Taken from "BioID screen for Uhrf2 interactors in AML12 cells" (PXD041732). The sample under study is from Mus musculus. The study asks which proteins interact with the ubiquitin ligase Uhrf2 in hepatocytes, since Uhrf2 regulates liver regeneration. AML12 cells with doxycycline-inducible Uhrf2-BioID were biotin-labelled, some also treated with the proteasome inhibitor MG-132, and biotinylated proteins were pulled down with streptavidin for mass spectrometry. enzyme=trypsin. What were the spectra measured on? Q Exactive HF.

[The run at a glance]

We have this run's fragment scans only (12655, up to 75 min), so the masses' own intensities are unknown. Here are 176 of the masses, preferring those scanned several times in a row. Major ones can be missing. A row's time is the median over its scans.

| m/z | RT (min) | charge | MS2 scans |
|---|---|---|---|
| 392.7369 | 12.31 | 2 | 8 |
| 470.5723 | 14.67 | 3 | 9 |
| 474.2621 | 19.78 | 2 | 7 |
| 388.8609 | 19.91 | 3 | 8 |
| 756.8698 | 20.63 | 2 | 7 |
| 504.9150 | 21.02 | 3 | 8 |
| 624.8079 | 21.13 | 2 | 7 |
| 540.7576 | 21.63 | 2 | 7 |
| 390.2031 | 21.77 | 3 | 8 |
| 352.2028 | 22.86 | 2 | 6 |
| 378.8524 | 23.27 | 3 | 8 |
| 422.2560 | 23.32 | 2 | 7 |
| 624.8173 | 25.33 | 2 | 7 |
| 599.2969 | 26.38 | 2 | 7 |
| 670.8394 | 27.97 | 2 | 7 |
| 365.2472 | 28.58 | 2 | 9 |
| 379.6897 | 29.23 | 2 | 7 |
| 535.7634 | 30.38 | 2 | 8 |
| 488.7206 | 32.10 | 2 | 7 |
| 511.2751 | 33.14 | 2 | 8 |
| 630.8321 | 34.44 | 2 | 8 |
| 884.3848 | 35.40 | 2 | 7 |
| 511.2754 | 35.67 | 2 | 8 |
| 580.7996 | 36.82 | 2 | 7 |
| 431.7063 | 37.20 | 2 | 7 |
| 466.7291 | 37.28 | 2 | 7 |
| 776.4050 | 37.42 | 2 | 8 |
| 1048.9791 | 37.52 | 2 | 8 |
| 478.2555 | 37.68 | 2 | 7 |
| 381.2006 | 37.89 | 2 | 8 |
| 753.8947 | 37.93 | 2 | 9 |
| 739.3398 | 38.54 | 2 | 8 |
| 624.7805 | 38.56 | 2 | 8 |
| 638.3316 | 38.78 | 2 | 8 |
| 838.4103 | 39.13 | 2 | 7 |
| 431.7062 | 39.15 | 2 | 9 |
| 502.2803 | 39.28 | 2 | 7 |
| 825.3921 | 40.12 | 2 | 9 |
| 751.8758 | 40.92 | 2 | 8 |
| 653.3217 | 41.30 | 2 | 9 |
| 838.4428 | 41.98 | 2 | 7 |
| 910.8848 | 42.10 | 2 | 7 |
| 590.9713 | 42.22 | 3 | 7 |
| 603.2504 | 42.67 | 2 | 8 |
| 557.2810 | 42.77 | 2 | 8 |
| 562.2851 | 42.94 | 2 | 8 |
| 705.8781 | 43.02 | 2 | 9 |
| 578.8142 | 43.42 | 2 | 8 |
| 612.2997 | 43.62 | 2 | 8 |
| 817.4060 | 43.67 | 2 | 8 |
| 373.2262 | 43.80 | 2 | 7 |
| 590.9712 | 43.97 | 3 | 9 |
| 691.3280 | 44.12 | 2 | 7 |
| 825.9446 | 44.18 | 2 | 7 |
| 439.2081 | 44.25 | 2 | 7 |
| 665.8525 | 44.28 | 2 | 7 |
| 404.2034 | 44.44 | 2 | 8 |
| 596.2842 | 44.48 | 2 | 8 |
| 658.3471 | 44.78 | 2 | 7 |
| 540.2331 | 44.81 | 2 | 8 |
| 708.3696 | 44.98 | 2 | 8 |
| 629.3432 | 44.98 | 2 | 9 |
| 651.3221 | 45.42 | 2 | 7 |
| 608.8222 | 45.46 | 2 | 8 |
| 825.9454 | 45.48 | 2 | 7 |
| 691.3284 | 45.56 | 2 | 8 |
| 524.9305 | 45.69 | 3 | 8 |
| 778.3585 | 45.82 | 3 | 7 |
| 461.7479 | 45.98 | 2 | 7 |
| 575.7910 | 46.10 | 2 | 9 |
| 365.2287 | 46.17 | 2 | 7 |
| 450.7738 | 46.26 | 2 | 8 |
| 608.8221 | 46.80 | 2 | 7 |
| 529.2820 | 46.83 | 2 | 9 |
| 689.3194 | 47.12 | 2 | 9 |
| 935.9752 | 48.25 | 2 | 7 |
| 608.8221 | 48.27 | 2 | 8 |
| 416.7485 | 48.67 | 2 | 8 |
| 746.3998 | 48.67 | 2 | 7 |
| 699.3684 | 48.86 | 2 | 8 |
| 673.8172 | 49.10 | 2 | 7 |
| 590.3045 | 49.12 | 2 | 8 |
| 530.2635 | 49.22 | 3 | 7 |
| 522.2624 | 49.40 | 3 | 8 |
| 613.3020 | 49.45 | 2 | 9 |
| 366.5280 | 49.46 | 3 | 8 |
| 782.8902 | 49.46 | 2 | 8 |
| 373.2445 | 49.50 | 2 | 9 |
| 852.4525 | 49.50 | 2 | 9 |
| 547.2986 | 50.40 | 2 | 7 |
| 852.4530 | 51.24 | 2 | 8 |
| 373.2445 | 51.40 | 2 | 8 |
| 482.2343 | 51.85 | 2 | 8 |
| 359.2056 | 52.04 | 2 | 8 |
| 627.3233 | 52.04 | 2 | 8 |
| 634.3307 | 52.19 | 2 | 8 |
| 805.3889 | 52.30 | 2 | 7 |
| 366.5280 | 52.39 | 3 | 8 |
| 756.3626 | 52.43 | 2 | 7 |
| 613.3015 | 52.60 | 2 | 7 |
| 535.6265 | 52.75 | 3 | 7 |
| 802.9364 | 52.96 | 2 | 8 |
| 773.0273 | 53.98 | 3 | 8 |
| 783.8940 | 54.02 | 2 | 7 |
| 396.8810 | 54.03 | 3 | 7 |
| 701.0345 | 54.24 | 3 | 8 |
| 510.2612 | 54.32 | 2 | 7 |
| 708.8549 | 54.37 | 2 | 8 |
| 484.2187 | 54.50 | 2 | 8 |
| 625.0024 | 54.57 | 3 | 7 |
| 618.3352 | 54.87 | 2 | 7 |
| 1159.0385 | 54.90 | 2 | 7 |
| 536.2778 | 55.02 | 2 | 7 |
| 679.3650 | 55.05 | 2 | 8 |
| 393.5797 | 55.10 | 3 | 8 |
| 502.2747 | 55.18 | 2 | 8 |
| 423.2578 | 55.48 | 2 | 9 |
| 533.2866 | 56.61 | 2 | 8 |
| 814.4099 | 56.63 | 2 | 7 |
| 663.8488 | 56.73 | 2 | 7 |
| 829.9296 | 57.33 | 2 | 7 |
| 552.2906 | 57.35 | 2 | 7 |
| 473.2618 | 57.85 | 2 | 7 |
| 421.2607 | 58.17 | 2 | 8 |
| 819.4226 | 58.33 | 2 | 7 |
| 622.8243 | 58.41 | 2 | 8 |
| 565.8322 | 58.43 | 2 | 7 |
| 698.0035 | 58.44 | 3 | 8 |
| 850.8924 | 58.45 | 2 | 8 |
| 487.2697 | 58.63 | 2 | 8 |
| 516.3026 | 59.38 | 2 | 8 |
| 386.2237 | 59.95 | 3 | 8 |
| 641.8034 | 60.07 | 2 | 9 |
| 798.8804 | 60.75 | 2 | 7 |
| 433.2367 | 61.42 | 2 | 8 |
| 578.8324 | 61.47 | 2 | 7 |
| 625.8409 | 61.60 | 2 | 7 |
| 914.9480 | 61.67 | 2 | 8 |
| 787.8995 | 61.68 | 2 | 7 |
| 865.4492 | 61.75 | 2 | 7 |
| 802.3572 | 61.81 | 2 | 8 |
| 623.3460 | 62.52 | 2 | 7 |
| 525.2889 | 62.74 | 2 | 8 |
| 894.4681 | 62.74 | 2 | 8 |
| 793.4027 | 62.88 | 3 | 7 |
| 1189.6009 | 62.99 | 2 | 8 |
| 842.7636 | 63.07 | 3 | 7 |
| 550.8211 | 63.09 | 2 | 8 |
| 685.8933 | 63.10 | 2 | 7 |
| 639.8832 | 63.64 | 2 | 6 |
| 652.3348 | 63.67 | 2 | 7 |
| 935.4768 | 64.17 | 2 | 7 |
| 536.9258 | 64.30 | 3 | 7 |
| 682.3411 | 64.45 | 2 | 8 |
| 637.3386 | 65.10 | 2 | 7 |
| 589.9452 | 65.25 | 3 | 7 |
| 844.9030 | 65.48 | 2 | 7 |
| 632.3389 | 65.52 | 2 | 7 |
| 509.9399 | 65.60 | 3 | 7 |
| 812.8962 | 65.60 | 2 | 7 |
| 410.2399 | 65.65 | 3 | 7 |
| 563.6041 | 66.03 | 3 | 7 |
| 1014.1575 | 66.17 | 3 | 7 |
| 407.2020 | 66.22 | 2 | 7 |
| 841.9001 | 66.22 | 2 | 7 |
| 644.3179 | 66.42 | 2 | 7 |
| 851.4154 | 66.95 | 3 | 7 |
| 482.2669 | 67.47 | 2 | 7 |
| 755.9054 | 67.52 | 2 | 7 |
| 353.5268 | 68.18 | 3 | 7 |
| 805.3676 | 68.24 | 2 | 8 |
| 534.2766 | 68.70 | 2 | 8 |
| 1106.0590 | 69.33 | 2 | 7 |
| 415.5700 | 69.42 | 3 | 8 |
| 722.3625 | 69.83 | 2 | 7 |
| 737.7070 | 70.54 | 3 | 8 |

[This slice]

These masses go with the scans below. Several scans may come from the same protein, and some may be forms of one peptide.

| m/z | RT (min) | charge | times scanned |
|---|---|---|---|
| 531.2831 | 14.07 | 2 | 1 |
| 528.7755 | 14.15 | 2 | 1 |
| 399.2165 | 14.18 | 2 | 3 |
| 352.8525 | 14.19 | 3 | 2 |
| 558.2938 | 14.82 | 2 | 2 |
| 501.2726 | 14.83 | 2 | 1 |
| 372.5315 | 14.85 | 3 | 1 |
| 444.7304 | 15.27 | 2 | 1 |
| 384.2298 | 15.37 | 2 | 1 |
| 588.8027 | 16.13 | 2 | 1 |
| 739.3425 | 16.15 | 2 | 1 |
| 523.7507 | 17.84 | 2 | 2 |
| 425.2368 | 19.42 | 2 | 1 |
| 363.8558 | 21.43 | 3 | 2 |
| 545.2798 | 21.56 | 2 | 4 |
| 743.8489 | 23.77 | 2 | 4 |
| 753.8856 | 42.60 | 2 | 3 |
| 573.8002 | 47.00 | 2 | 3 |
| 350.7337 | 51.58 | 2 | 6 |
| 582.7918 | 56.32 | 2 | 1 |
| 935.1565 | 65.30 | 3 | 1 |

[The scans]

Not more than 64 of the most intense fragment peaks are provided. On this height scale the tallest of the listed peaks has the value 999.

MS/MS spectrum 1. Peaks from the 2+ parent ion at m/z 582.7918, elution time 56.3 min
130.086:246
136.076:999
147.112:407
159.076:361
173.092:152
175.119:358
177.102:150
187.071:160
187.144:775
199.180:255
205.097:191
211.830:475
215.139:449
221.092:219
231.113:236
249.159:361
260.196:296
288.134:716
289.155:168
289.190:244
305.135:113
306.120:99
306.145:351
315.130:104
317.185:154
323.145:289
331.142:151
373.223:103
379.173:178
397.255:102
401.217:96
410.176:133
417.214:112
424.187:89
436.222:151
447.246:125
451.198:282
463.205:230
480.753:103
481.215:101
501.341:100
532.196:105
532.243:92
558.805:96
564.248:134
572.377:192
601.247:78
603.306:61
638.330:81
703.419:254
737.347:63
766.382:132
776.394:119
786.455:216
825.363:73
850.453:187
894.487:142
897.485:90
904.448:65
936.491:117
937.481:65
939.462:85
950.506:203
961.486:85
Top hit: DAQM(ox)MAQILK - high, 95%
Protein: Transcription initiation factor TFIID subunit 9 (Taf9, Q8VI33)
Peak identities:
130.086:246 "y1-NH3"
136.076:999 "none"
147.112:407 "y1"
159.076:361 "a2"
173.092:152 "none"
175.119:358 "none"
177.102:150 "none"
187.071:160 "b2"
187.144:775 "none"
199.180:255 "none"
205.097:191 "none"
211.830:475 "none"
215.139:449 "none"
221.092:219 "none"
231.113:236 "none"
249.159:361 "none"
260.196:296 "y2"
288.134:716 "none"
289.155:168 "none"
289.190:244 "none"
305.135:113 "none"
306.120:99 "none"
306.145:351 "none"
315.130:104 "b3"
317.185:154 "none"
323.145:289 "none"
331.142:151 "none"
373.223:103 "none"
379.173:178 "none"
397.255:102 "none"
401.217:96 "none"
410.176:133 "none"
417.214:112 "y7-NH3^2+"
424.187:89 "none"
436.222:151 "none"
447.246:125 "none"
451.198:282 "none"
463.205:230 "none"
480.753:103 "none"
481.215:101 "none"
501.341:100 "y4"
532.196:105 "none"
532.243:92 "none"
558.805:96 "none"
564.248:134 "none"
572.377:192 "y5"
601.247:78 "none"
603.306:61 "none"
638.330:81 "none"
703.419:254 "y6"
737.347:63 "none"
766.382:132 "none"
776.394:119 "none"
786.455:216 "y7-CH4SO"
825.363:73 "none"
850.453:187 "y7"
894.487:142 "none"
897.485:90 "none"
904.448:65 "none"
936.491:117 "none"
937.481:65 "none"
939.462:85 "none"
950.506:203 "none"
961.486:85 "y8-NH3"

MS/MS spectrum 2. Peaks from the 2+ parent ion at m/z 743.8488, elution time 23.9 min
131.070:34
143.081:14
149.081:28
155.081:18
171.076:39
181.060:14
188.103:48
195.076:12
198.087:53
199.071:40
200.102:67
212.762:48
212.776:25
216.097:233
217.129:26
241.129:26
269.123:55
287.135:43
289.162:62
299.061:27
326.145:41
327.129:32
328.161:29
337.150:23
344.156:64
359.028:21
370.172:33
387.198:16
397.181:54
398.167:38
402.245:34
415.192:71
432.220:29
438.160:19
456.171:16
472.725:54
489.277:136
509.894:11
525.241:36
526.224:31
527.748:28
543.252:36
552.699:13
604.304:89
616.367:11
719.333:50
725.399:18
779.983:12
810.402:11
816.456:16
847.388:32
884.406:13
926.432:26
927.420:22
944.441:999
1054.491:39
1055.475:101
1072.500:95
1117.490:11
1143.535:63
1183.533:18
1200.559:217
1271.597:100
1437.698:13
Top hit: NTAGAQPQDDSIGGR - very high, 99%
Protein: E3 ubiquitin-protein ligase TRIP12 (Trip12, G5E870)
Peak identities:
131.070:34 "none"
143.081:14 "none"
149.081:28 "none"
155.081:18 "none"
171.076:39 "none"
181.060:14 "none"
188.103:48 "a2"
195.076:12 "none"
198.087:53 "b2-H2O"
199.071:40 "b2-NH3"
200.102:67 "AQ internal"
212.762:48 "none"
212.776:25 "none"
216.097:233 "b2"
217.129:26 "none"
241.129:26 "none"
269.123:55 "b3-H2O"
287.135:43 "b3"
289.162:62 "y3"
299.061:27 "none"
326.145:41 "b4-H2O"
327.129:32 "b4-NH3"
328.161:29 "AGAQ internal"
337.150:23 "none"
344.156:64 "b4"
359.028:21 "none"
370.172:33 "none"
387.198:16 "a5"
397.181:54 "b5-H2O"
398.167:38 "b5-NH3"
402.245:34 "y4"
415.192:71 "b5"
432.220:29 "none"
438.160:19 "none"
456.171:16 "PQDD internal"
472.725:54 "y9^2+"
489.277:136 "y5"
509.894:11 "none"
525.241:36 "b6-H2O"
526.224:31 "b6-NH3"
527.748:28 "y10-H2O^2+"
543.252:36 "b6"
552.699:13 "none"
604.304:89 "y6"
616.367:11 "none"
719.333:50 "y7"
725.399:18 "none"
779.983:12 "none"
810.402:11 "none"
816.456:16 "none"
847.388:32 "y8"
884.406:13 "none"
926.432:26 "y9-H2O"
927.420:22 "y9-NH3"
944.441:999 "y9"
1054.491:39 "y10-H2O"
1055.475:101 "y10-NH3"
1072.500:95 "y10"
1117.490:11 "none"
1143.535:63 "y11"
1183.533:18 "y12-NH3"
1200.559:217 "y12"
1271.597:100 "y13"
1437.698:13 "none"

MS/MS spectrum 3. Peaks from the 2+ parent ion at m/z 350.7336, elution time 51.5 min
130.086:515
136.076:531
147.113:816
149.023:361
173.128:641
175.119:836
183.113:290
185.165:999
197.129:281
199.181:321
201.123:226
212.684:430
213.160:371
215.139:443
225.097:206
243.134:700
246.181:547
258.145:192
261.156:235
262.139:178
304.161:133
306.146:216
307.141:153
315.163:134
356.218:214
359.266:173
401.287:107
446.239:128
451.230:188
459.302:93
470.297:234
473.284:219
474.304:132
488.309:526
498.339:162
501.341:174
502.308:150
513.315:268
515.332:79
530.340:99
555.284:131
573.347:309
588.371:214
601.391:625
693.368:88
Top hit: unidentified

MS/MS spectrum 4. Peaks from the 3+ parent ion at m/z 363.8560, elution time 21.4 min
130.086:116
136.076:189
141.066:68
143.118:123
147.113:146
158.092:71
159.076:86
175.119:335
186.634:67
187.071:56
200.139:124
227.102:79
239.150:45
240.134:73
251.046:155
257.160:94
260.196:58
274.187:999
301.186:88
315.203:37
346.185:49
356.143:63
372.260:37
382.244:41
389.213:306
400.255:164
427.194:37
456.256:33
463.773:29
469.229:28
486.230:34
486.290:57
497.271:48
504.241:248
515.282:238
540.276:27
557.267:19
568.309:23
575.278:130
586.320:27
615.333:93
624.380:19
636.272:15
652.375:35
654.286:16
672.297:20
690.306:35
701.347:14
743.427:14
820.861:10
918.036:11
Top hit: KATVDADDVR - very high, 99%
Protein: Transcription initiation factor TFIID subunit 9 (Taf9, Q8VI33)
Peak identities:
130.086:116 "none"
136.076:189 "none"
141.066:68 "none"
143.118:123 "none"
147.113:146 "none"
158.092:71 "y1-NH3"
159.076:86 "DA-CO internal"
175.119:335 "y1"
186.634:67 "none"
187.071:56 "DA internal"
200.139:124 "b2"
227.102:79 "none"
239.150:45 "none"
240.134:73 "none"
251.046:155 "none"
257.160:94 "y2-NH3"
260.196:58 "none"
274.187:999 "y2"
301.186:88 "b3"
315.203:37 "none"
346.185:49 "none"
356.143:63 "none"
372.260:37 "a4"
382.244:41 "b4-H2O"
389.213:306 "y3"
400.255:164 "b4"
427.194:37 "none"
456.256:33 "none"
463.773:29 "none"
469.229:28 "none"
486.230:34 "y4-H2O"
486.290:57 "none"
497.271:48 "b5-H2O"
504.241:248 "y4"
515.282:238 "b5"
540.276:27 "none"
557.267:19 "y5-H2O"
568.309:23 "b6-H2O"
575.278:130 "y5"
586.320:27 "b6"
615.333:93 "none"
624.380:19 "none"
636.272:15 "none"
652.375:35 "none"
654.286:16 "none"
672.297:20 "y6-H2O"
690.306:35 "y6"
701.347:14 "b7"
743.427:14 "none"
820.861:10 "none"
918.036:11 "none"

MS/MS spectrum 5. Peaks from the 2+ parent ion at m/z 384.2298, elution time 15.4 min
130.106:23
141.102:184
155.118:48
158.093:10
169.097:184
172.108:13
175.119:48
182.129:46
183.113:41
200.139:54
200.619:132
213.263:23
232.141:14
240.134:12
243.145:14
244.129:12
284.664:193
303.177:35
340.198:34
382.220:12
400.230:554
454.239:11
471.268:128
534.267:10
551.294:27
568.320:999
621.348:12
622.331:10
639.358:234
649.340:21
Top hit: KAPAPAGR - very high, 99%
Protein: Transcription initiation factor TFIID subunit 9 (Taf9, Q8VI33)
Peak identities:
130.106:23 "none"
141.102:184 "AP-CO internal"
155.118:48 "none"
158.093:10 "y1-NH3"
169.097:184 "AP internal"
172.108:13 "none"
175.119:48 "y1"
182.129:46 "b2-H2O"
183.113:41 "b2-NH3"
200.139:54 "b2"
200.619:132 "y4^2+"
213.263:23 "none"
232.141:14 "y2"
240.134:12 "APA internal"
243.145:14 "none"
244.129:12 "none"
284.664:193 "y6^2+"
303.177:35 "y3"
340.198:34 "none"
382.220:12 "y4-H2O"
400.230:554 "y4"
454.239:11 "y5-NH3"
471.268:128 "y5"
534.267:10 "none"
551.294:27 "y6-NH3"
568.320:999 "y6"
621.348:12 "none"
622.331:10 "y7-NH3"
639.358:234 "y7"
649.340:21 "none"

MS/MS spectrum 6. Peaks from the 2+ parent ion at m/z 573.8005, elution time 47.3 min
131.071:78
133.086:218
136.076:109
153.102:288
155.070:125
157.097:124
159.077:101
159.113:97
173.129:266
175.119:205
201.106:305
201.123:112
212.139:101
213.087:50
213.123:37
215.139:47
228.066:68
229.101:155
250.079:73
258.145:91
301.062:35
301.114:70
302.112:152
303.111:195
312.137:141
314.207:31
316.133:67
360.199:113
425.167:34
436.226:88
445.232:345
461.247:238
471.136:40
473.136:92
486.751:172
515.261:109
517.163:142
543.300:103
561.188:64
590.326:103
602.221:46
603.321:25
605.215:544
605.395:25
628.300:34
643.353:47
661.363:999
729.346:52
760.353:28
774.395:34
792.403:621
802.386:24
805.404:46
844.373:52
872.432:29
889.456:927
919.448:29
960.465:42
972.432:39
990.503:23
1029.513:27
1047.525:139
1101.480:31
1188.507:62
Top hit: VGTPMSLTGQR - very high, 99%
Protein: Transcription initiation factor TFIID subunit 9 (Taf9, Q8VI33)
Peak identities:
131.071:78 "none"
133.086:218 "none"
136.076:109 "none"
153.102:288 "none"
155.070:125 "none"
157.097:124 "b2"
159.077:101 "GT internal"
159.113:97 "none"
173.129:266 "none"
175.119:205 "y1"
201.106:305 "PM-CO internal"
201.123:112 "none"
212.139:101 "none"
213.087:50 "none"
213.123:37 "none"
215.139:47 "LT internal"
228.066:68 "none"
229.101:155 "PM internal"
250.079:73 "none"
258.145:91 "b3"
301.062:35 "none"
301.114:70 "none"
302.112:152 "none"
303.111:195 "none"
312.137:141 "none"
314.207:31 "none"
316.133:67 "PMS internal"
360.199:113 "y3"
425.167:34 "none"
436.226:88 "y8-H2O^2+"
445.232:345 "y8^2+"
461.247:238 "y4"
471.136:40 "none"
473.136:92 "none"
486.751:172 "y9-H2O^2+"
515.261:109 "y10-H2O^2+"
517.163:142 "none"
543.300:103 "none"
561.188:64 "none"
590.326:103 "none"
602.221:46 "none"
603.321:25 "none"
605.215:544 "none"
605.395:25 "none"
628.300:34 "none"
643.353:47 "y6-H2O"
661.363:999 "y6"
729.346:52 "none"
760.353:28 "none"
774.395:34 "y7-H2O"
792.403:621 "y7"
802.386:24 "none"
805.404:46 "none"
844.373:52 "none"
872.432:29 "y8-NH3"
889.456:927 "y8"
919.448:29 "none"
960.465:42 "none"
972.432:39 "none"
990.503:23 "y9"
1029.513:27 "y10-H2O"
1047.525:139 "y10"
1101.480:31 "none"
1188.507:62 "none"
Apparently also in the isolation window: TVAVYSEQDTGQMHR/3 at m/z 574.60, with b2 = 201.12, y5 = 628.30, y6 = 729.35, y7 = 844.37, y8 = 972.43, y9 = 1101.48, y10 = 1188.51

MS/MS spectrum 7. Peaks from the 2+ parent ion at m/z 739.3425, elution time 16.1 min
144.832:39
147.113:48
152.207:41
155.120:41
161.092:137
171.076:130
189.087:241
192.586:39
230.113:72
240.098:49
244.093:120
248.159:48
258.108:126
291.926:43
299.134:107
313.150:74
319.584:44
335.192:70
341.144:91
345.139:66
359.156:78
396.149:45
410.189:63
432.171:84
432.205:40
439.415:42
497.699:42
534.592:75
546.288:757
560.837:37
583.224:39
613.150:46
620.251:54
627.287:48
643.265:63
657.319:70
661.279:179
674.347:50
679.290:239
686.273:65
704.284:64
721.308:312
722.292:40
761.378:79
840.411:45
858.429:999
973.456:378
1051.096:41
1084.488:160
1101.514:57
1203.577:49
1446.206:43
Top hit: TSSTQDPSQPNSTK - very high, 99%
Protein: Ligand-dependent corepressor (Lcor, Q6ZPI3)
Peak identities:
144.832:39 "none"
147.113:48 "y1"
152.207:41 "none"
155.120:41 "none"
161.092:137 "a2"
171.076:130 "b2-H2O"
189.087:241 "b2"
192.586:39 "none"
230.113:72 "TQ internal"
240.098:49 "none"
244.093:120 "QD internal"
248.159:48 "y2"
258.108:126 "b3-H2O"
291.926:43 "none"
299.134:107 "PNS internal"
313.150:74 "PSQ internal"
319.584:44 "none"
335.192:70 "y3"
341.144:91 "QDP internal"
345.139:66 "TQD internal"
359.156:78 "b4-H2O"
396.149:45 "none"
410.189:63 "none"
432.171:84 "STQD internal"
432.205:40 "y4-NH3"
439.415:42 "none"
497.699:42 "none"
534.592:75 "none"
546.288:757 "y5"
560.837:37 "none"
583.224:39 "none"
613.150:46 "none"
620.251:54 "b6"
627.287:48 "none"
643.265:63 "none"
657.319:70 "y6-NH3"
661.279:179 "none"
674.347:50 "y6"
679.290:239 "none"
686.273:65 "none"
704.284:64 "none"
721.308:312 "none"
722.292:40 "none"
761.378:79 "y7"
840.411:45 "y8-H2O"
858.429:999 "y8"
973.456:378 "y9"
1051.096:41 "none"
1084.488:160 "y10-NH3"
1101.514:57 "y10"
1203.577:49 "none"
1446.206:43 "none"

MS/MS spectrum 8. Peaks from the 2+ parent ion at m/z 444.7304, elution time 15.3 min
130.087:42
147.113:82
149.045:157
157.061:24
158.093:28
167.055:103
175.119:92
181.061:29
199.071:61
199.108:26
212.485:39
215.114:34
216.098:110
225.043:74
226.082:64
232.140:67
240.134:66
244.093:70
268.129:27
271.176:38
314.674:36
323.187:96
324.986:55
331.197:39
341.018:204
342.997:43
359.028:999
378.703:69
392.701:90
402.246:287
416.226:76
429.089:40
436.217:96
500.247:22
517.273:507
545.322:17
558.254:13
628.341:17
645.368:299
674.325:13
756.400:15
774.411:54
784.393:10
Top hit: NEKDAVGR - very high, 99%
Protein: E3 ubiquitin-protein ligase TRIP12 (Trip12, G5E870)
Peak identities:
130.087:42 "none"
147.113:82 "none"
149.045:157 "none"
157.061:24 "none"
158.093:28 "y1-NH3"
167.055:103 "none"
175.119:92 "y1"
181.061:29 "none"
199.071:61 "none"
199.108:26 "none"
212.485:39 "none"
215.114:34 "y2-NH3"
216.098:110 "a2"
225.043:74 "none"
226.082:64 "b2-H2O"
232.140:67 "y2"
240.134:66 "none"
244.093:70 "b2"
268.129:27 "none"
271.176:38 "none"
314.674:36 "y6-NH3^2+"
323.187:96 "y6^2+"
324.986:55 "none"
331.197:39 "none"
341.018:204 "none"
342.997:43 "none"
359.028:999 "none"
378.703:69 "y7-H2O^2+"
392.701:90 "none"
402.246:287 "y4"
416.226:76 "none"
429.089:40 "none"
436.217:96 "p-NH3^2+"
500.247:22 "y5-NH3"
517.273:507 "y5"
545.322:17 "none"
558.254:13 "b5"
628.341:17 "y6-NH3"
645.368:299 "y6"
674.325:13 "none"
756.400:15 "y7-H2O"
774.411:54 "y7"
784.393:10 "none"

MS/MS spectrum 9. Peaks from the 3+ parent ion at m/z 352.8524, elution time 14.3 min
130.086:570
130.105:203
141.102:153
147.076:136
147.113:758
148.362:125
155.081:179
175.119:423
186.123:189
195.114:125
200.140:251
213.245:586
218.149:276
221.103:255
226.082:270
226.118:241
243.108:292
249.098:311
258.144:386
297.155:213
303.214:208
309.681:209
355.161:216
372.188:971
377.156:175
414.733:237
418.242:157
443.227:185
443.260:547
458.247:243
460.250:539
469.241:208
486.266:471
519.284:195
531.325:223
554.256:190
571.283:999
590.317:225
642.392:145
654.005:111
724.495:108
Top hit: KGEGPQNQAK - very high, 99%
Protein: Ribosome-binding protein 1 (Rrbp1, Q99PL5)
Peak identities:
130.086:570 "y1-NH3"
130.105:203 "none"
141.102:153 "none"
147.076:136 "none"
147.113:758 "y1"
148.362:125 "none"
155.081:179 "GP internal"
175.119:423 "none"
186.123:189 "b2"
195.114:125 "none"
200.140:251 "y2-H2O"
213.245:586 "none"
218.149:276 "y2"
221.103:255 "none"
226.082:270 "none"
226.118:241 "b5-H2O^2+"
243.108:292 "QN internal"
249.098:311 "none"
258.144:386 "none"
297.155:213 "b3-H2O"
303.214:208 "none"
309.681:209 "none"
355.161:216 "b4-NH3"
372.188:971 "b4"
377.156:175 "none"
414.733:237 "none"
418.242:157 "none"
443.227:185 "y4-NH3"
443.260:547 "none"
458.247:243 "none"
460.250:539 "y4"
469.241:208 "b5"
486.266:471 "none"
519.284:195 "none"
531.325:223 "none"
554.256:190 "none"
571.283:999 "y5-NH3"
590.317:225 "none"
642.392:145 "none"
654.005:111 "none"
724.495:108 "none"

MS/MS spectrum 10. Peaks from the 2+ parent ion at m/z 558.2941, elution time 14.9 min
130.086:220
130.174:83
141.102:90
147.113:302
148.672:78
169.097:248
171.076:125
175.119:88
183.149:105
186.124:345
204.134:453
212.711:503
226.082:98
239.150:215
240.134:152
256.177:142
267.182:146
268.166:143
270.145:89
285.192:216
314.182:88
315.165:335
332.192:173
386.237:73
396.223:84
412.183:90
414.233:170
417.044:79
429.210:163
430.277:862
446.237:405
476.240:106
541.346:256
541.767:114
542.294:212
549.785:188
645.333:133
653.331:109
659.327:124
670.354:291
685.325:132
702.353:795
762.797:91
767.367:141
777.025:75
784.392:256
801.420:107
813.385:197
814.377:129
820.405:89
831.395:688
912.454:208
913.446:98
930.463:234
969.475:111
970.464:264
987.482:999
Top hit: KGVEGAQNQGK - very high, 99%
Protein: Ribosome-binding protein 1 (Rrbp1, Q99PL5)
Peak identities:
130.086:220 "y1-NH3"
130.174:83 "none"
141.102:90 "none"
147.113:302 "y1"
148.672:78 "none"
169.097:248 "b2-NH3"
171.076:125 "none"
175.119:88 "none"
183.149:105 "none"
186.124:345 "b2"
204.134:453 "y2"
212.711:503 "none"
226.082:98 "none"
239.150:215 "none"
240.134:152 "none"
256.177:142 "none"
267.182:146 "b3-H2O"
268.166:143 "b3-NH3"
270.145:89 "none"
285.192:216 "b3"
314.182:88 "y3-H2O"
315.165:335 "y3-NH3"
332.192:173 "y3"
386.237:73 "a4"
396.223:84 "b4-H2O"
412.183:90 "none"
414.233:170 "b4"
417.044:79 "none"
429.210:163 "y4-NH3"
430.277:862 "none"
446.237:405 "y4"
476.240:106 "b10-H2O^2+"
541.346:256 "none"
541.767:114 "none"
542.294:212 "b6"
549.785:188 "p-NH3^2+"
645.333:133 "y6"
653.331:109 "b7-NH3"
659.327:124 "none"
670.354:291 "b7"
685.325:132 "y7-NH3"
702.353:795 "y7"
762.797:91 "none"
767.367:141 "b8-NH3"
777.025:75 "none"
784.392:256 "b8"
801.420:107 "none"
813.385:197 "y8-H2O"
814.377:129 "none"
820.405:89 "none"
831.395:688 "y8"
912.454:208 "b9"
913.446:98 "none"
930.463:234 "y9"
969.475:111 "b10"
970.464:264 "y10-NH3"
987.482:999 "y10"

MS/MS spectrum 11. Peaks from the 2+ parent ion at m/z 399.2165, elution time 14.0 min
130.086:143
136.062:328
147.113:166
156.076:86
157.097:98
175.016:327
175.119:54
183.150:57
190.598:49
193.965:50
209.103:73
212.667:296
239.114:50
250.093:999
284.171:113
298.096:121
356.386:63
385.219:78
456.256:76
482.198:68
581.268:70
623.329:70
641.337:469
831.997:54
Top hit: GVGQATHK - very high, 99%
Protein: Kinesin-like protein KIF20A (Kif20a, P97329)
Peak identities:
130.086:143 "y1-NH3"
136.062:328 "none"
147.113:166 "y1"
156.076:86 "none"
157.097:98 "b2"
175.016:327 "none"
175.119:54 "none"
183.150:57 "none"
190.598:49 "none"
193.965:50 "none"
209.103:73 "none"
212.667:296 "none"
239.114:50 "none"
250.093:999 "none"
284.171:113 "y2"
298.096:121 "none"
356.386:63 "none"
385.219:78 "y3"
456.256:76 "y4"
482.198:68 "none"
581.268:70 "none"
623.329:70 "y6-H2O"
641.337:469 "y6"
831.997:54 "none"

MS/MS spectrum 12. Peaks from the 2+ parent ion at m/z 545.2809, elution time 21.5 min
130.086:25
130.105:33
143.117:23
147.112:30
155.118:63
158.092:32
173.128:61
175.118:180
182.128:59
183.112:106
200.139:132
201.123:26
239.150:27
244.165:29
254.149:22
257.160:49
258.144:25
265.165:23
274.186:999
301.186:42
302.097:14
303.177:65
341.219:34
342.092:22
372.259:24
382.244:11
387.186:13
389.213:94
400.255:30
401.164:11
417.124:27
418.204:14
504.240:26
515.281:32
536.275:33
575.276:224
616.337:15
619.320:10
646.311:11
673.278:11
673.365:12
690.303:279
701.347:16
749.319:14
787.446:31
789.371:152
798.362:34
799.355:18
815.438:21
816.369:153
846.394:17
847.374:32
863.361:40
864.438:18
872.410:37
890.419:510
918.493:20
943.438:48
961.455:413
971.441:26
Same neutral mass as scan 4, at another charge and at about the same time. Recurring here: that scan's b5, b7, y1, y2, y3, y4, y5 and y6.
Top hit: KATVDADDVR - very high, 99%
Protein: Transcription initiation factor TFIID subunit 9 (Taf9, Q8VI33)
Peak identities:
130.086:25 "none"
130.105:33 "none"
143.117:23 "none"
147.112:30 "none"
155.118:63 "none"
158.092:32 "y1-NH3"
173.128:61 "TV-CO internal"
175.118:180 "y1"
182.128:59 "b2-H2O"
183.112:106 "b2-NH3"
200.139:132 "b2"
201.123:26 "TV internal"
239.150:27 "none"
244.165:29 "none"
254.149:22 "none"
257.160:49 "y2-NH3"
258.144:25 "b5^2+"
265.165:23 "none"
274.186:999 "y2"
301.186:42 "b3"
302.097:14 "DAD internal"
303.177:65 "none"
341.219:34 "none"
342.092:22 "none"
372.259:24 "a4"
382.244:11 "b4-H2O"
387.186:13 "ATVD internal"
389.213:94 "y3"
400.255:30 "b4"
401.164:11 "VDAD internal"
417.124:27 "DADD internal"
418.204:14 "none"
504.240:26 "y4"
515.281:32 "b5"
536.275:33 "p-H2O^2+"
575.276:224 "y5"
616.337:15 "none"
619.320:10 "none"
646.311:11 "none"
673.278:11 "y6-NH3"
673.365:12 "none"
690.303:279 "y6"
701.347:16 "b7"
749.319:14 "none"
787.446:31 "none"
789.371:152 "y7"
798.362:34 "b8-H2O"
799.355:18 "none"
815.438:21 "none"
816.369:153 "b8"
846.394:17 "none"
847.374:32 "none"
863.361:40 "none"
864.438:18 "none"
872.410:37 "y8-H2O"
890.419:510 "y8"
918.493:20 "none"
943.438:48 "y9-H2O"
961.455:413 "y9"
971.441:26 "none"

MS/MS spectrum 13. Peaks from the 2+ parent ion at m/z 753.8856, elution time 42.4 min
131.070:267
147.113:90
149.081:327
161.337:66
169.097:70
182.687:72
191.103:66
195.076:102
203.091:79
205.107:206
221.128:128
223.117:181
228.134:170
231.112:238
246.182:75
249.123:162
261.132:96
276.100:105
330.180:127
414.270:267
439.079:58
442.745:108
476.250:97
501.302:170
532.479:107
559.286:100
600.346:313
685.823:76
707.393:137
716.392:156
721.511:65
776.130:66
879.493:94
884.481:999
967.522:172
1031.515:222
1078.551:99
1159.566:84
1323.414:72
Top hit: FTVQM(ox)PASQSPAVK - very high, 99%
Protein: Transcription initiation factor TFIID subunit 9 (Taf9, Q8VI33)
Peak identities:
131.070:267 "none"
147.113:90 "y1"
149.081:327 "none"
161.337:66 "none"
169.097:70 "PA internal"
182.687:72 "none"
191.103:66 "none"
195.076:102 "none"
203.091:79 "none"
205.107:206 "none"
221.128:128 "a2"
223.117:181 "none"
228.134:170 "VQ internal"
231.112:238 "b2-H2O"
246.182:75 "y2"
249.123:162 "b2"
261.132:96 "none"
276.100:105 "QM(ox) internal"
330.180:127 "b3-H2O"
414.270:267 "y4"
439.079:58 "none"
442.745:108 "y9^2+"
476.250:97 "b4"
501.302:170 "y5"
532.479:107 "none"
559.286:100 "b5-CH4SO"
600.346:313 "none"
685.823:76 "none"
707.393:137 "none"
716.392:156 "y7"
721.511:65 "none"
776.130:66 "none"
879.493:94 "none"
884.481:999 "y9"
967.522:172 "y10-CH4SO"
1031.515:222 "y10"
1078.551:99 "none"
1159.566:84 "y11"
1323.414:72 "none"

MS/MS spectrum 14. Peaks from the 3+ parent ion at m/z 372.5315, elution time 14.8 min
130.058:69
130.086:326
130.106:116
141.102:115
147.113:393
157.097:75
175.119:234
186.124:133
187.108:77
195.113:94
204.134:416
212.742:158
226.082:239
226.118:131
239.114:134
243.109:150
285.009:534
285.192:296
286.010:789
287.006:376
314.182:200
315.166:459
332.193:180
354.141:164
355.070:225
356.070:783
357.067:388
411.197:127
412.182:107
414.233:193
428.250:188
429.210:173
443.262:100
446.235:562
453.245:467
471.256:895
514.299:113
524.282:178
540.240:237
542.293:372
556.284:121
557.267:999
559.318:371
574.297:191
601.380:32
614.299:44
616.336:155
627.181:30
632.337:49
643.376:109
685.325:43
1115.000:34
The same neutral mass as scan 10, in a different charge state and at about the same time. Shared peaks include scan 10's b2, b3, b4, b6, y1, y2, y3 and y4.
Top hit: KGVEGAQNQGK - very high, 99%
Protein: Ribosome-binding protein 1 (Rrbp1, Q99PL5)
Peak identities:
130.058:69 "none"
130.086:326 "y1-NH3"
130.106:116 "none"
141.102:115 "none"
147.113:393 "y1"
157.097:75 "GV internal"
175.119:234 "none"
186.124:133 "b2"
187.108:77 "y2-NH3"
195.113:94 "none"
204.134:416 "y2"
212.742:158 "none"
226.082:239 "none"
226.118:131 "none"
239.114:134 "none"
243.109:150 "QN internal"
285.009:534 "none"
285.192:296 "b3"
286.010:789 "none"
287.006:376 "none"
314.182:200 "y3-H2O"
315.166:459 "y3-NH3"
332.193:180 "y3"
354.141:164 "none"
355.070:225 "none"
356.070:783 "none"
357.067:388 "none"
411.197:127 "none"
412.182:107 "none"
414.233:193 "b4"
428.250:188 "none"
429.210:173 "y4-NH3"
443.262:100 "a5"
446.235:562 "y4"
453.245:467 "b5-H2O"
471.256:895 "b5"
514.299:113 "a6"
524.282:178 "b6-H2O"
540.240:237 "none"
542.293:372 "b6"
556.284:121 "none"
557.267:999 "y5-NH3"
559.318:371 "none"
574.297:191 "y5"
601.380:32 "none"
614.299:44 "none"
616.336:155 "none"
627.181:30 "none"
632.337:49 "none"
643.376:109 "none"
685.325:43 "y7-NH3"
1115.000:34 "none"

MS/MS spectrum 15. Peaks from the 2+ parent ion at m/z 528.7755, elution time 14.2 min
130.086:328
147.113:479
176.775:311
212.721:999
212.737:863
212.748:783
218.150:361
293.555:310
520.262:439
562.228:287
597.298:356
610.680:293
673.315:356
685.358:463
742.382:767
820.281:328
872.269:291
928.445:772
Top hit: KGEGPQNQAK - very high, 99%
Protein: Ribosome-binding protein 1 (Rrbp1, Q99PL5)
Peak identities:
130.086:328 "y1-NH3"
147.113:479 "y1"
176.775:311 "none"
212.721:999 "none"
212.737:863 "none"
212.748:783 "none"
218.150:361 "y2"
293.555:310 "none"
520.262:439 "p-NH3^2+"
562.228:287 "none"
597.298:356 "b6"
610.680:293 "none"
673.315:356 "none"
685.358:463 "y6"
742.382:767 "y7"
820.281:328 "none"
872.269:291 "none"
928.445:772 "y9"

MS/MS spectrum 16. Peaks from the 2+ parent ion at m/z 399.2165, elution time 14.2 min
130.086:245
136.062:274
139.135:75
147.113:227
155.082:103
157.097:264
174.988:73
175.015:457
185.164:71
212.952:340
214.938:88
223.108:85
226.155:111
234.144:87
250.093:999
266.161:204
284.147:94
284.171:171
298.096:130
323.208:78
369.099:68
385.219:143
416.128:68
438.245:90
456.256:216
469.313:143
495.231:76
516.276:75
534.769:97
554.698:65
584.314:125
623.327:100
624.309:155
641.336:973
Same precursor as scan 11 and at about the same time. Recurring here: that scan's b2, y1, y2, y3, y4 and y6.
Top hit: GVGQATHK - very high, 99%
Protein: Kinesin-like protein KIF20A (Kif20a, P97329)
Peak identities:
130.086:245 "y1-NH3"
136.062:274 "none"
139.135:75 "none"
147.113:227 "y1"
155.082:103 "none"
157.097:264 "b2"
174.988:73 "none"
175.015:457 "none"
185.164:71 "none"
212.952:340 "none"
214.938:88 "none"
223.108:85 "none"
226.155:111 "none"
234.144:87 "none"
250.093:999 "none"
266.161:204 "y2-H2O"
284.147:94 "y5-NH3^2+"
284.171:171 "y2"
298.096:130 "none"
323.208:78 "none"
369.099:68 "none"
385.219:143 "y3"
416.128:68 "none"
438.245:90 "y4-H2O"
456.256:216 "y4"
469.313:143 "none"
495.231:76 "none"
516.276:75 "none"
534.769:97 "none"
554.698:65 "none"
584.314:125 "y5"
623.327:100 "y6-H2O"
624.309:155 "y6-NH3"
641.336:973 "y6"

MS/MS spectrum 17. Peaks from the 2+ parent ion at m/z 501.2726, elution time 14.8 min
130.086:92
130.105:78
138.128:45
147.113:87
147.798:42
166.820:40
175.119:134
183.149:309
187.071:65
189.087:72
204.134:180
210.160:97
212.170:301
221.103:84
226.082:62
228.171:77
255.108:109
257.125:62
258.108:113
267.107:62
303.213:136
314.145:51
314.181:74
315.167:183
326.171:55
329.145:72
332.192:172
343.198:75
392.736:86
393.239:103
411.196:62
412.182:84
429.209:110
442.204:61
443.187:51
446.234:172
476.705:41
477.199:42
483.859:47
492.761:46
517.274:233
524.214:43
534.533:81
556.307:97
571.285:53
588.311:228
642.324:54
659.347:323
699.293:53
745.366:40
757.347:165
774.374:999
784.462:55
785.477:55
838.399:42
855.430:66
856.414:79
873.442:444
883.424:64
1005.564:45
Top hit: KVDAAANQGK - very high, 99%
Protein: Ribosome-binding protein 1 (Rrbp1, Q99PL5)
Peak identities:
130.086:92 "y1-NH3"
130.105:78 "none"
138.128:45 "none"
147.113:87 "y1"
147.798:42 "none"
166.820:40 "none"
175.119:134 "none"
183.149:309 "none"
187.071:65 "DA internal"
189.087:72 "none"
204.134:180 "y2"
210.160:97 "b2-H2O"
212.170:301 "none"
221.103:84 "none"
226.082:62 "none"
228.171:77 "b2"
255.108:109 "none"
257.125:62 "AAN internal"
258.108:113 "DAA internal"
267.107:62 "none"
303.213:136 "none"
314.145:51 "ANQ internal"
314.181:74 "y3-H2O"
315.167:183 "y3-NH3"
326.171:55 "b3-NH3"
329.145:72 "DAAA internal"
332.192:172 "y3"
343.198:75 "b3"
392.736:86 "none"
393.239:103 "none"
411.196:62 "none"
412.182:84 "none"
429.209:110 "y4-NH3"
442.204:61 "none"
443.187:51 "none"
446.234:172 "y4"
476.705:41 "none"
477.199:42 "none"
483.859:47 "none"
492.761:46 "p-NH3^2+"
517.274:233 "y5"
524.214:43 "none"
534.533:81 "none"
556.307:97 "b6"
571.285:53 "y6-NH3"
588.311:228 "y6"
642.324:54 "y7-NH3"
659.347:323 "y7"
699.293:53 "none"
745.366:40 "none"
757.347:165 "y8-NH3"
774.374:999 "y8"
784.462:55 "none"
785.477:55 "none"
838.399:42 "b9-NH3"
855.430:66 "b9"
856.414:79 "y9-NH3"
873.442:444 "y9"
883.424:64 "none"
1005.564:45 "none"

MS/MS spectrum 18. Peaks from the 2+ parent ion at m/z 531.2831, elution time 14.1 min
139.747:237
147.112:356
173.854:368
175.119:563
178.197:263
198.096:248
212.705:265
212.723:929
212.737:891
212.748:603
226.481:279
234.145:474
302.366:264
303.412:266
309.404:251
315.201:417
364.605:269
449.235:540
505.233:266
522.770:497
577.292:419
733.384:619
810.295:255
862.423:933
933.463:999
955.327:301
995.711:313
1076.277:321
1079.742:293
Top hit: KAEGVQSQSK - very high, 99%
Protein: Ribosome-binding protein 1 (Rrbp1, Q99PL5)
Peak identities:
139.747:237 "none"
147.112:356 "y1"
173.854:368 "none"
175.119:563 "none"
178.197:263 "none"
198.096:248 "none"
212.705:265 "none"
212.723:929 "none"
212.737:891 "none"
212.748:603 "none"
226.481:279 "none"
234.145:474 "y2"
302.366:264 "none"
303.412:266 "none"
309.404:251 "none"
315.201:417 "none"
364.605:269 "none"
449.235:540 "y4"
505.233:266 "none"
522.770:497 "p-NH3^2+"
577.292:419 "y5"
733.384:619 "y7"
810.295:255 "none"
862.423:933 "y8"
933.463:999 "y9"
955.327:301 "none"
995.711:313 "none"
1076.277:321 "none"
1079.742:293 "none"

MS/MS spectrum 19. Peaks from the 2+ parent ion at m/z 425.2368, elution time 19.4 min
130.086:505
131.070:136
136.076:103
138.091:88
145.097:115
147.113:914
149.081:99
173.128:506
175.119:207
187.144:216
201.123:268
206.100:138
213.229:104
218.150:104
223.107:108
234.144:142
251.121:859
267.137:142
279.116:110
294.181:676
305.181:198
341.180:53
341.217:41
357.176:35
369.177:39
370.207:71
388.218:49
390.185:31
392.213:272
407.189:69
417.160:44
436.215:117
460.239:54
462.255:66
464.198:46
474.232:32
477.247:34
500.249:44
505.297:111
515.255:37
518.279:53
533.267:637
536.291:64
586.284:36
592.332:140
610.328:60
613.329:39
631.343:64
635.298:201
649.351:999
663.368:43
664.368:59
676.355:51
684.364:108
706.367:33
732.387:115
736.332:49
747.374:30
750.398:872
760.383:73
Top hit: VTGSLSSAK - very high, 99%
Protein: Flap endonuclease 1 (Fen1, P39749)
Peak identities:
130.086:505 "y1-NH3"
131.070:136 "none"
136.076:103 "none"
138.091:88 "none"
145.097:115 "none"
147.113:914 "y1"
149.081:99 "none"
173.128:506 "a2"
175.119:207 "none"
187.144:216 "none"
201.123:268 "b2"
206.100:138 "none"
213.229:104 "none"
218.150:104 "y2"
223.107:108 "none"
234.144:142 "none"
251.121:859 "none"
267.137:142 "none"
279.116:110 "none"
294.181:676 "none"
305.181:198 "y3"
341.180:53 "none"
341.217:41 "none"
357.176:35 "none"
369.177:39 "none"
370.207:71 "none"
388.218:49 "none"
390.185:31 "none"
392.213:272 "y4"
407.189:69 "none"
417.160:44 "none"
436.215:117 "none"
460.239:54 "none"
462.255:66 "none"
464.198:46 "none"
474.232:32 "none"
477.247:34 "none"
500.249:44 "none"
505.297:111 "y5"
515.255:37 "none"
518.279:53 "none"
533.267:637 "none"
536.291:64 "none"
586.284:36 "none"
592.332:140 "y6"
610.328:60 "none"
613.329:39 "none"
631.343:64 "y7-H2O"
635.298:201 "none"
649.351:999 "y7"
663.368:43 "none"
664.368:59 "none"
676.355:51 "none"
684.364:108 "none"
706.367:33 "none"
732.387:115 "y8-H2O"
736.332:49 "none"
747.374:30 "none"
750.398:872 "y8"
760.383:73 "none"

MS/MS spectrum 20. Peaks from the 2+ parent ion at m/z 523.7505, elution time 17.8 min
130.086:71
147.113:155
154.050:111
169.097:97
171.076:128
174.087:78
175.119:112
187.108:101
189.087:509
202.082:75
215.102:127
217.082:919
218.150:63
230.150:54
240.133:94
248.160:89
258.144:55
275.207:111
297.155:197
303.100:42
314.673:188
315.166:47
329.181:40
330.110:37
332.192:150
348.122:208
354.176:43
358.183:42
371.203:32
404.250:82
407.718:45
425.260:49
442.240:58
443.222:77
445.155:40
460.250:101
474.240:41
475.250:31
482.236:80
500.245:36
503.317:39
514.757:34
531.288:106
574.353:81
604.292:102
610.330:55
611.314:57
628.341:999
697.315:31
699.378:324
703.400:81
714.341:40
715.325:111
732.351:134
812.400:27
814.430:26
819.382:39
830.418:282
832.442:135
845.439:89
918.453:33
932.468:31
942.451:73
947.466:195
Top hit: SEMAPAQGQK - very high, 99%
Protein: Ribosome-binding protein 1 (Rrbp1, Q99PL5)
Peak identities:
130.086:71 "y1-NH3"
147.113:155 "y1"
154.050:111 "none"
169.097:97 "AP internal"
171.076:128 "none"
174.087:78 "none"
175.119:112 "none"
187.108:101 "none"
189.087:509 "a2"
202.082:75 "none"
215.102:127 "none"
217.082:919 "b2"
218.150:63 "none"
230.150:54 "none"
240.133:94 "APA internal"
248.160:89 "none"
258.144:55 "y2-NH3"
275.207:111 "none"
297.155:197 "PAQ internal"
303.100:42 "none"
314.673:188 "y6^2+"
315.166:47 "y3-NH3"
329.181:40 "none"
330.110:37 "b3-H2O"
332.192:150 "y3"
348.122:208 "b3"
354.176:43 "PAQG internal"
358.183:42 "none"
371.203:32 "none"
404.250:82 "none"
407.718:45 "none"
425.260:49 "none"
442.240:58 "y4-H2O"
443.222:77 "y4-NH3"
445.155:40 "none"
460.250:101 "y4"
474.240:41 "none"
475.250:31 "none"
482.236:80 "PAQGQ internal"
500.245:36 "none"
503.317:39 "none"
514.757:34 "none"
531.288:106 "y5"
574.353:81 "none"
604.292:102 "none"
610.330:55 "none"
611.314:57 "y6-NH3"
628.341:999 "y6"
697.315:31 "none"
699.378:324 "y7"
703.400:81 "none"
714.341:40 "none"
715.325:111 "none"
732.351:134 "none"
812.400:27 "none"
814.430:26 "none"
819.382:39 "none"
830.418:282 "y8"
832.442:135 "none"
845.439:89 "none"
918.453:33 "none"
932.468:31 "none"
942.451:73 "none"
947.466:195 "none"
Apparently also in the isolation window: VDEEAVEKK/2 at m/z 523.77, with b2 = 215.10, y2 = 275.21, y3 = 404.25, y4 = 503.32, y5 = 574.35, y6 = 703.40, y7 = 832.44, y8 = 947.47

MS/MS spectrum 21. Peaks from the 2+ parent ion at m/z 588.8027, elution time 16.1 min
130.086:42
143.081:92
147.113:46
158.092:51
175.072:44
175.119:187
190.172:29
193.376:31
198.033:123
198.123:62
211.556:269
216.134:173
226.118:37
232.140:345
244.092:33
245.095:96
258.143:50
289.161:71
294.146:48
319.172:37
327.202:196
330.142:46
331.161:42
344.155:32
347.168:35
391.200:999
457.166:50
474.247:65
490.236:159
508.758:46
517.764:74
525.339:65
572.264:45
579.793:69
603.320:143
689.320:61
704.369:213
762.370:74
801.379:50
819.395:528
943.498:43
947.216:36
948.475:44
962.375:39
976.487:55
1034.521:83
Top hit: AASKDTISNNR - very high, 99%
Protein: E3 ubiquitin-protein ligase TRIP12 (Trip12, G5E870)
Peak identities:
130.086:42 "none"
143.081:92 "b2"
147.113:46 "none"
158.092:51 "y1-NH3"
175.072:44 "none"
175.119:187 "y1"
190.172:29 "none"
193.376:31 "none"
198.033:123 "none"
198.123:62 "none"
211.556:269 "none"
216.134:173 "none"
226.118:37 "none"
232.140:345 "none"
244.092:33 "none"
245.095:96 "none"
258.143:50 "none"
289.161:71 "y2"
294.146:48 "none"
319.172:37 "none"
327.202:196 "none"
330.142:46 "none"
331.161:42 "SKD internal"
344.155:32 "none"
347.168:35 "none"
391.200:999 "none"
457.166:50 "none"
474.247:65 "y8^2+"
490.236:159 "y4"
508.758:46 "y9-H2O^2+"
517.764:74 "y9^2+"
525.339:65 "none"
572.264:45 "none"
579.793:69 "p-H2O^2+"
603.320:143 "y5"
689.320:61 "none"
704.369:213 "y6"
762.370:74 "none"
801.379:50 "y7-H2O"
819.395:528 "y7"
943.498:43 "none"
947.216:36 "none"
948.475:44 "none"
962.375:39 "none"
976.487:55 "none"
1034.521:83 "y9"

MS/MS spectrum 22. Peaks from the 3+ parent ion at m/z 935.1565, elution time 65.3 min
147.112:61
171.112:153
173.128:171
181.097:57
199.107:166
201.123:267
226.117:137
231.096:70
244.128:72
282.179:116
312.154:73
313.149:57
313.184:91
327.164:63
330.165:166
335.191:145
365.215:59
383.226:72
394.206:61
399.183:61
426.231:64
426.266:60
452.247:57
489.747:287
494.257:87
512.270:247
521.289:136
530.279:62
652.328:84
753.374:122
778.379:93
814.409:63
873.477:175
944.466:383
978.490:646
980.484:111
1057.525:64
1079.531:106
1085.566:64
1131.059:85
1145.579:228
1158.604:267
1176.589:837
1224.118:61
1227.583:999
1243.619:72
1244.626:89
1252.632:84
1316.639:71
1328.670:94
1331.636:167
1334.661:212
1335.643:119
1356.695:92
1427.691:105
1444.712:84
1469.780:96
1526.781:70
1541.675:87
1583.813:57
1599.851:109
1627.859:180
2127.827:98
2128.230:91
Top hit: LSVGSVSSRPSTPTLGTPTPQTMSVSTK - very high, 99%
Protein: Transcription initiation factor TFIID subunit 9 (Taf9, Q8VI33)
Peak identities:
147.112:61 "y1"
171.112:153 "LG internal"
173.128:171 "a2"
181.097:57 "TP-H2O internal"
199.107:166 "TP internal"
201.123:267 "b2"
226.117:137 "PQ internal"
231.096:70 "none"
244.128:72 "SVG internal"
282.179:116 "b3-H2O"
312.154:73 "none"
313.149:57 "none"
313.184:91 "none"
327.164:63 "TPQ internal"
330.165:166 "none"
335.191:145 "y3"
365.215:59 "none"
383.226:72 "none"
394.206:61 "none"
399.183:61 "none"
426.231:64 "b5-H2O"
426.266:60 "none"
452.247:57 "none"
489.747:287 "y9^2+"
494.257:87 "none"
512.270:247 "none"
521.289:136 "y5"
530.279:62 "none"
652.328:84 "y6"
753.374:122 "y7"
778.379:93 "none"
814.409:63 "y16-H2O^2+"
873.477:175 "b9"
944.466:383 "none"
978.490:646 "y9"
980.484:111 "none"
1057.525:64 "none"
1079.531:106 "y10"
1085.566:64 "none"
1131.059:85 "y22^2+"
1145.579:228 "none"
1158.604:267 "b12"
1176.589:837 "y11"
1224.118:61 "y24^2+"
1227.583:999 "none"
1243.619:72 "y25-H2O^2+"
1244.626:89 "none"
1252.632:84 "y25^2+"
1316.639:71 "y13-H2O"
1328.670:94 "none"
1331.636:167 "none"
1334.661:212 "y13"
1335.643:119 "none"
1356.695:92 "b14"
1427.691:105 "none"
1444.712:84 "none"
1469.780:96 "b15"
1526.781:70 "none"
1541.675:87 "none"
1583.813:57 "none"
1599.851:109 "a17"
1627.859:180 "b17"
2127.827:98 "none"
2128.230:91 "none"
Apparently also in the isolation window: TVELSIPADPANLDSEAK/2 at m/z 935.48, with b3 = 330.17, b5 = 530.28, y9 = 944.47, y12 = 1227.58, y14 = 1427.69

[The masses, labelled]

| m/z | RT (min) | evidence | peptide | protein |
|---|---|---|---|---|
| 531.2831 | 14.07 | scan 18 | KAEGVQSQSK | Rrbp1 |
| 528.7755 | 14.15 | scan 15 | KGEGPQNQAK | Rrbp1 |
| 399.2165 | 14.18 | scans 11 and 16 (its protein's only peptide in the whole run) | GVGQATHK | Kif20a (rests on one peptide) |
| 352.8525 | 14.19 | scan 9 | KGEGPQNQAK | Rrbp1 |
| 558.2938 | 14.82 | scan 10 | KGVEGAQNQGK | Rrbp1 |
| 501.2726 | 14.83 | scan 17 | KVDAAANQGK | Rrbp1 |
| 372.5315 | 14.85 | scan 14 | KGVEGAQNQGK | Rrbp1 |
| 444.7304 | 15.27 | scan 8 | NEKDAVGR | Trip12 |
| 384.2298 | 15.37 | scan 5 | KAPAPAGR | Taf9 |
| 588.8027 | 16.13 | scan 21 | AASKDTISNNR | Trip12 |
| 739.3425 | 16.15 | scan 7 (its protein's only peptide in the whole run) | TSSTQDPSQPNSTK | Lcor (rests on one peptide) |
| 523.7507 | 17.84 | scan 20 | SEMAPAQGQK | Rrbp1 |
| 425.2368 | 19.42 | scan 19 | VTGSLSSAK | Fen1 |
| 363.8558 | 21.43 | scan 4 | KATVDADDVR | Taf9 |
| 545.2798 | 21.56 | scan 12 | KATVDADDVR | Taf9 |
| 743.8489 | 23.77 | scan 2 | NTAGAQPQDDSIGGR | Trip12 |
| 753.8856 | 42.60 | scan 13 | FTVQM(ox)PASQSPAVK | Taf9 |
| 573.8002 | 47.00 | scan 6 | VGTPMSLTGQR | Taf9 |
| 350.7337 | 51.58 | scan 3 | no label | - |
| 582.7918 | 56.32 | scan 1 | DAQM(ox)MAQILK | Taf9 |
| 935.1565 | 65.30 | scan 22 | LSVGSVSSRPSTPTLGTPTPQTMSVSTK | Taf9 |

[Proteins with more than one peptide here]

- Scans 1, 4, 5, 6, 12, 13 and 22: 6 peptides of Transcription initiation factor TFIID subunit 9 (Taf9, Q8VI33). These scans cover residues 15-24, 63-72, 135-142 and 148-200 of its 264 residues.
- Scans 2, 8 and 21: 3 peptides of E3 ubiquitin-protein ligase TRIP12 (Trip12, G5E870). These scans cover residues 19-33, 1109-1119 and 1208-1215 of its 2025 residues.
- Scans 9, 10, 14, 15, 17, 18 and 20: 5 peptides of Ribosome-binding protein 1 (Rrbp1, Q99PL5). These scans cover residues 380-390, 662-671, 702-711, 792-801 and 803-812 of its 1605 residues.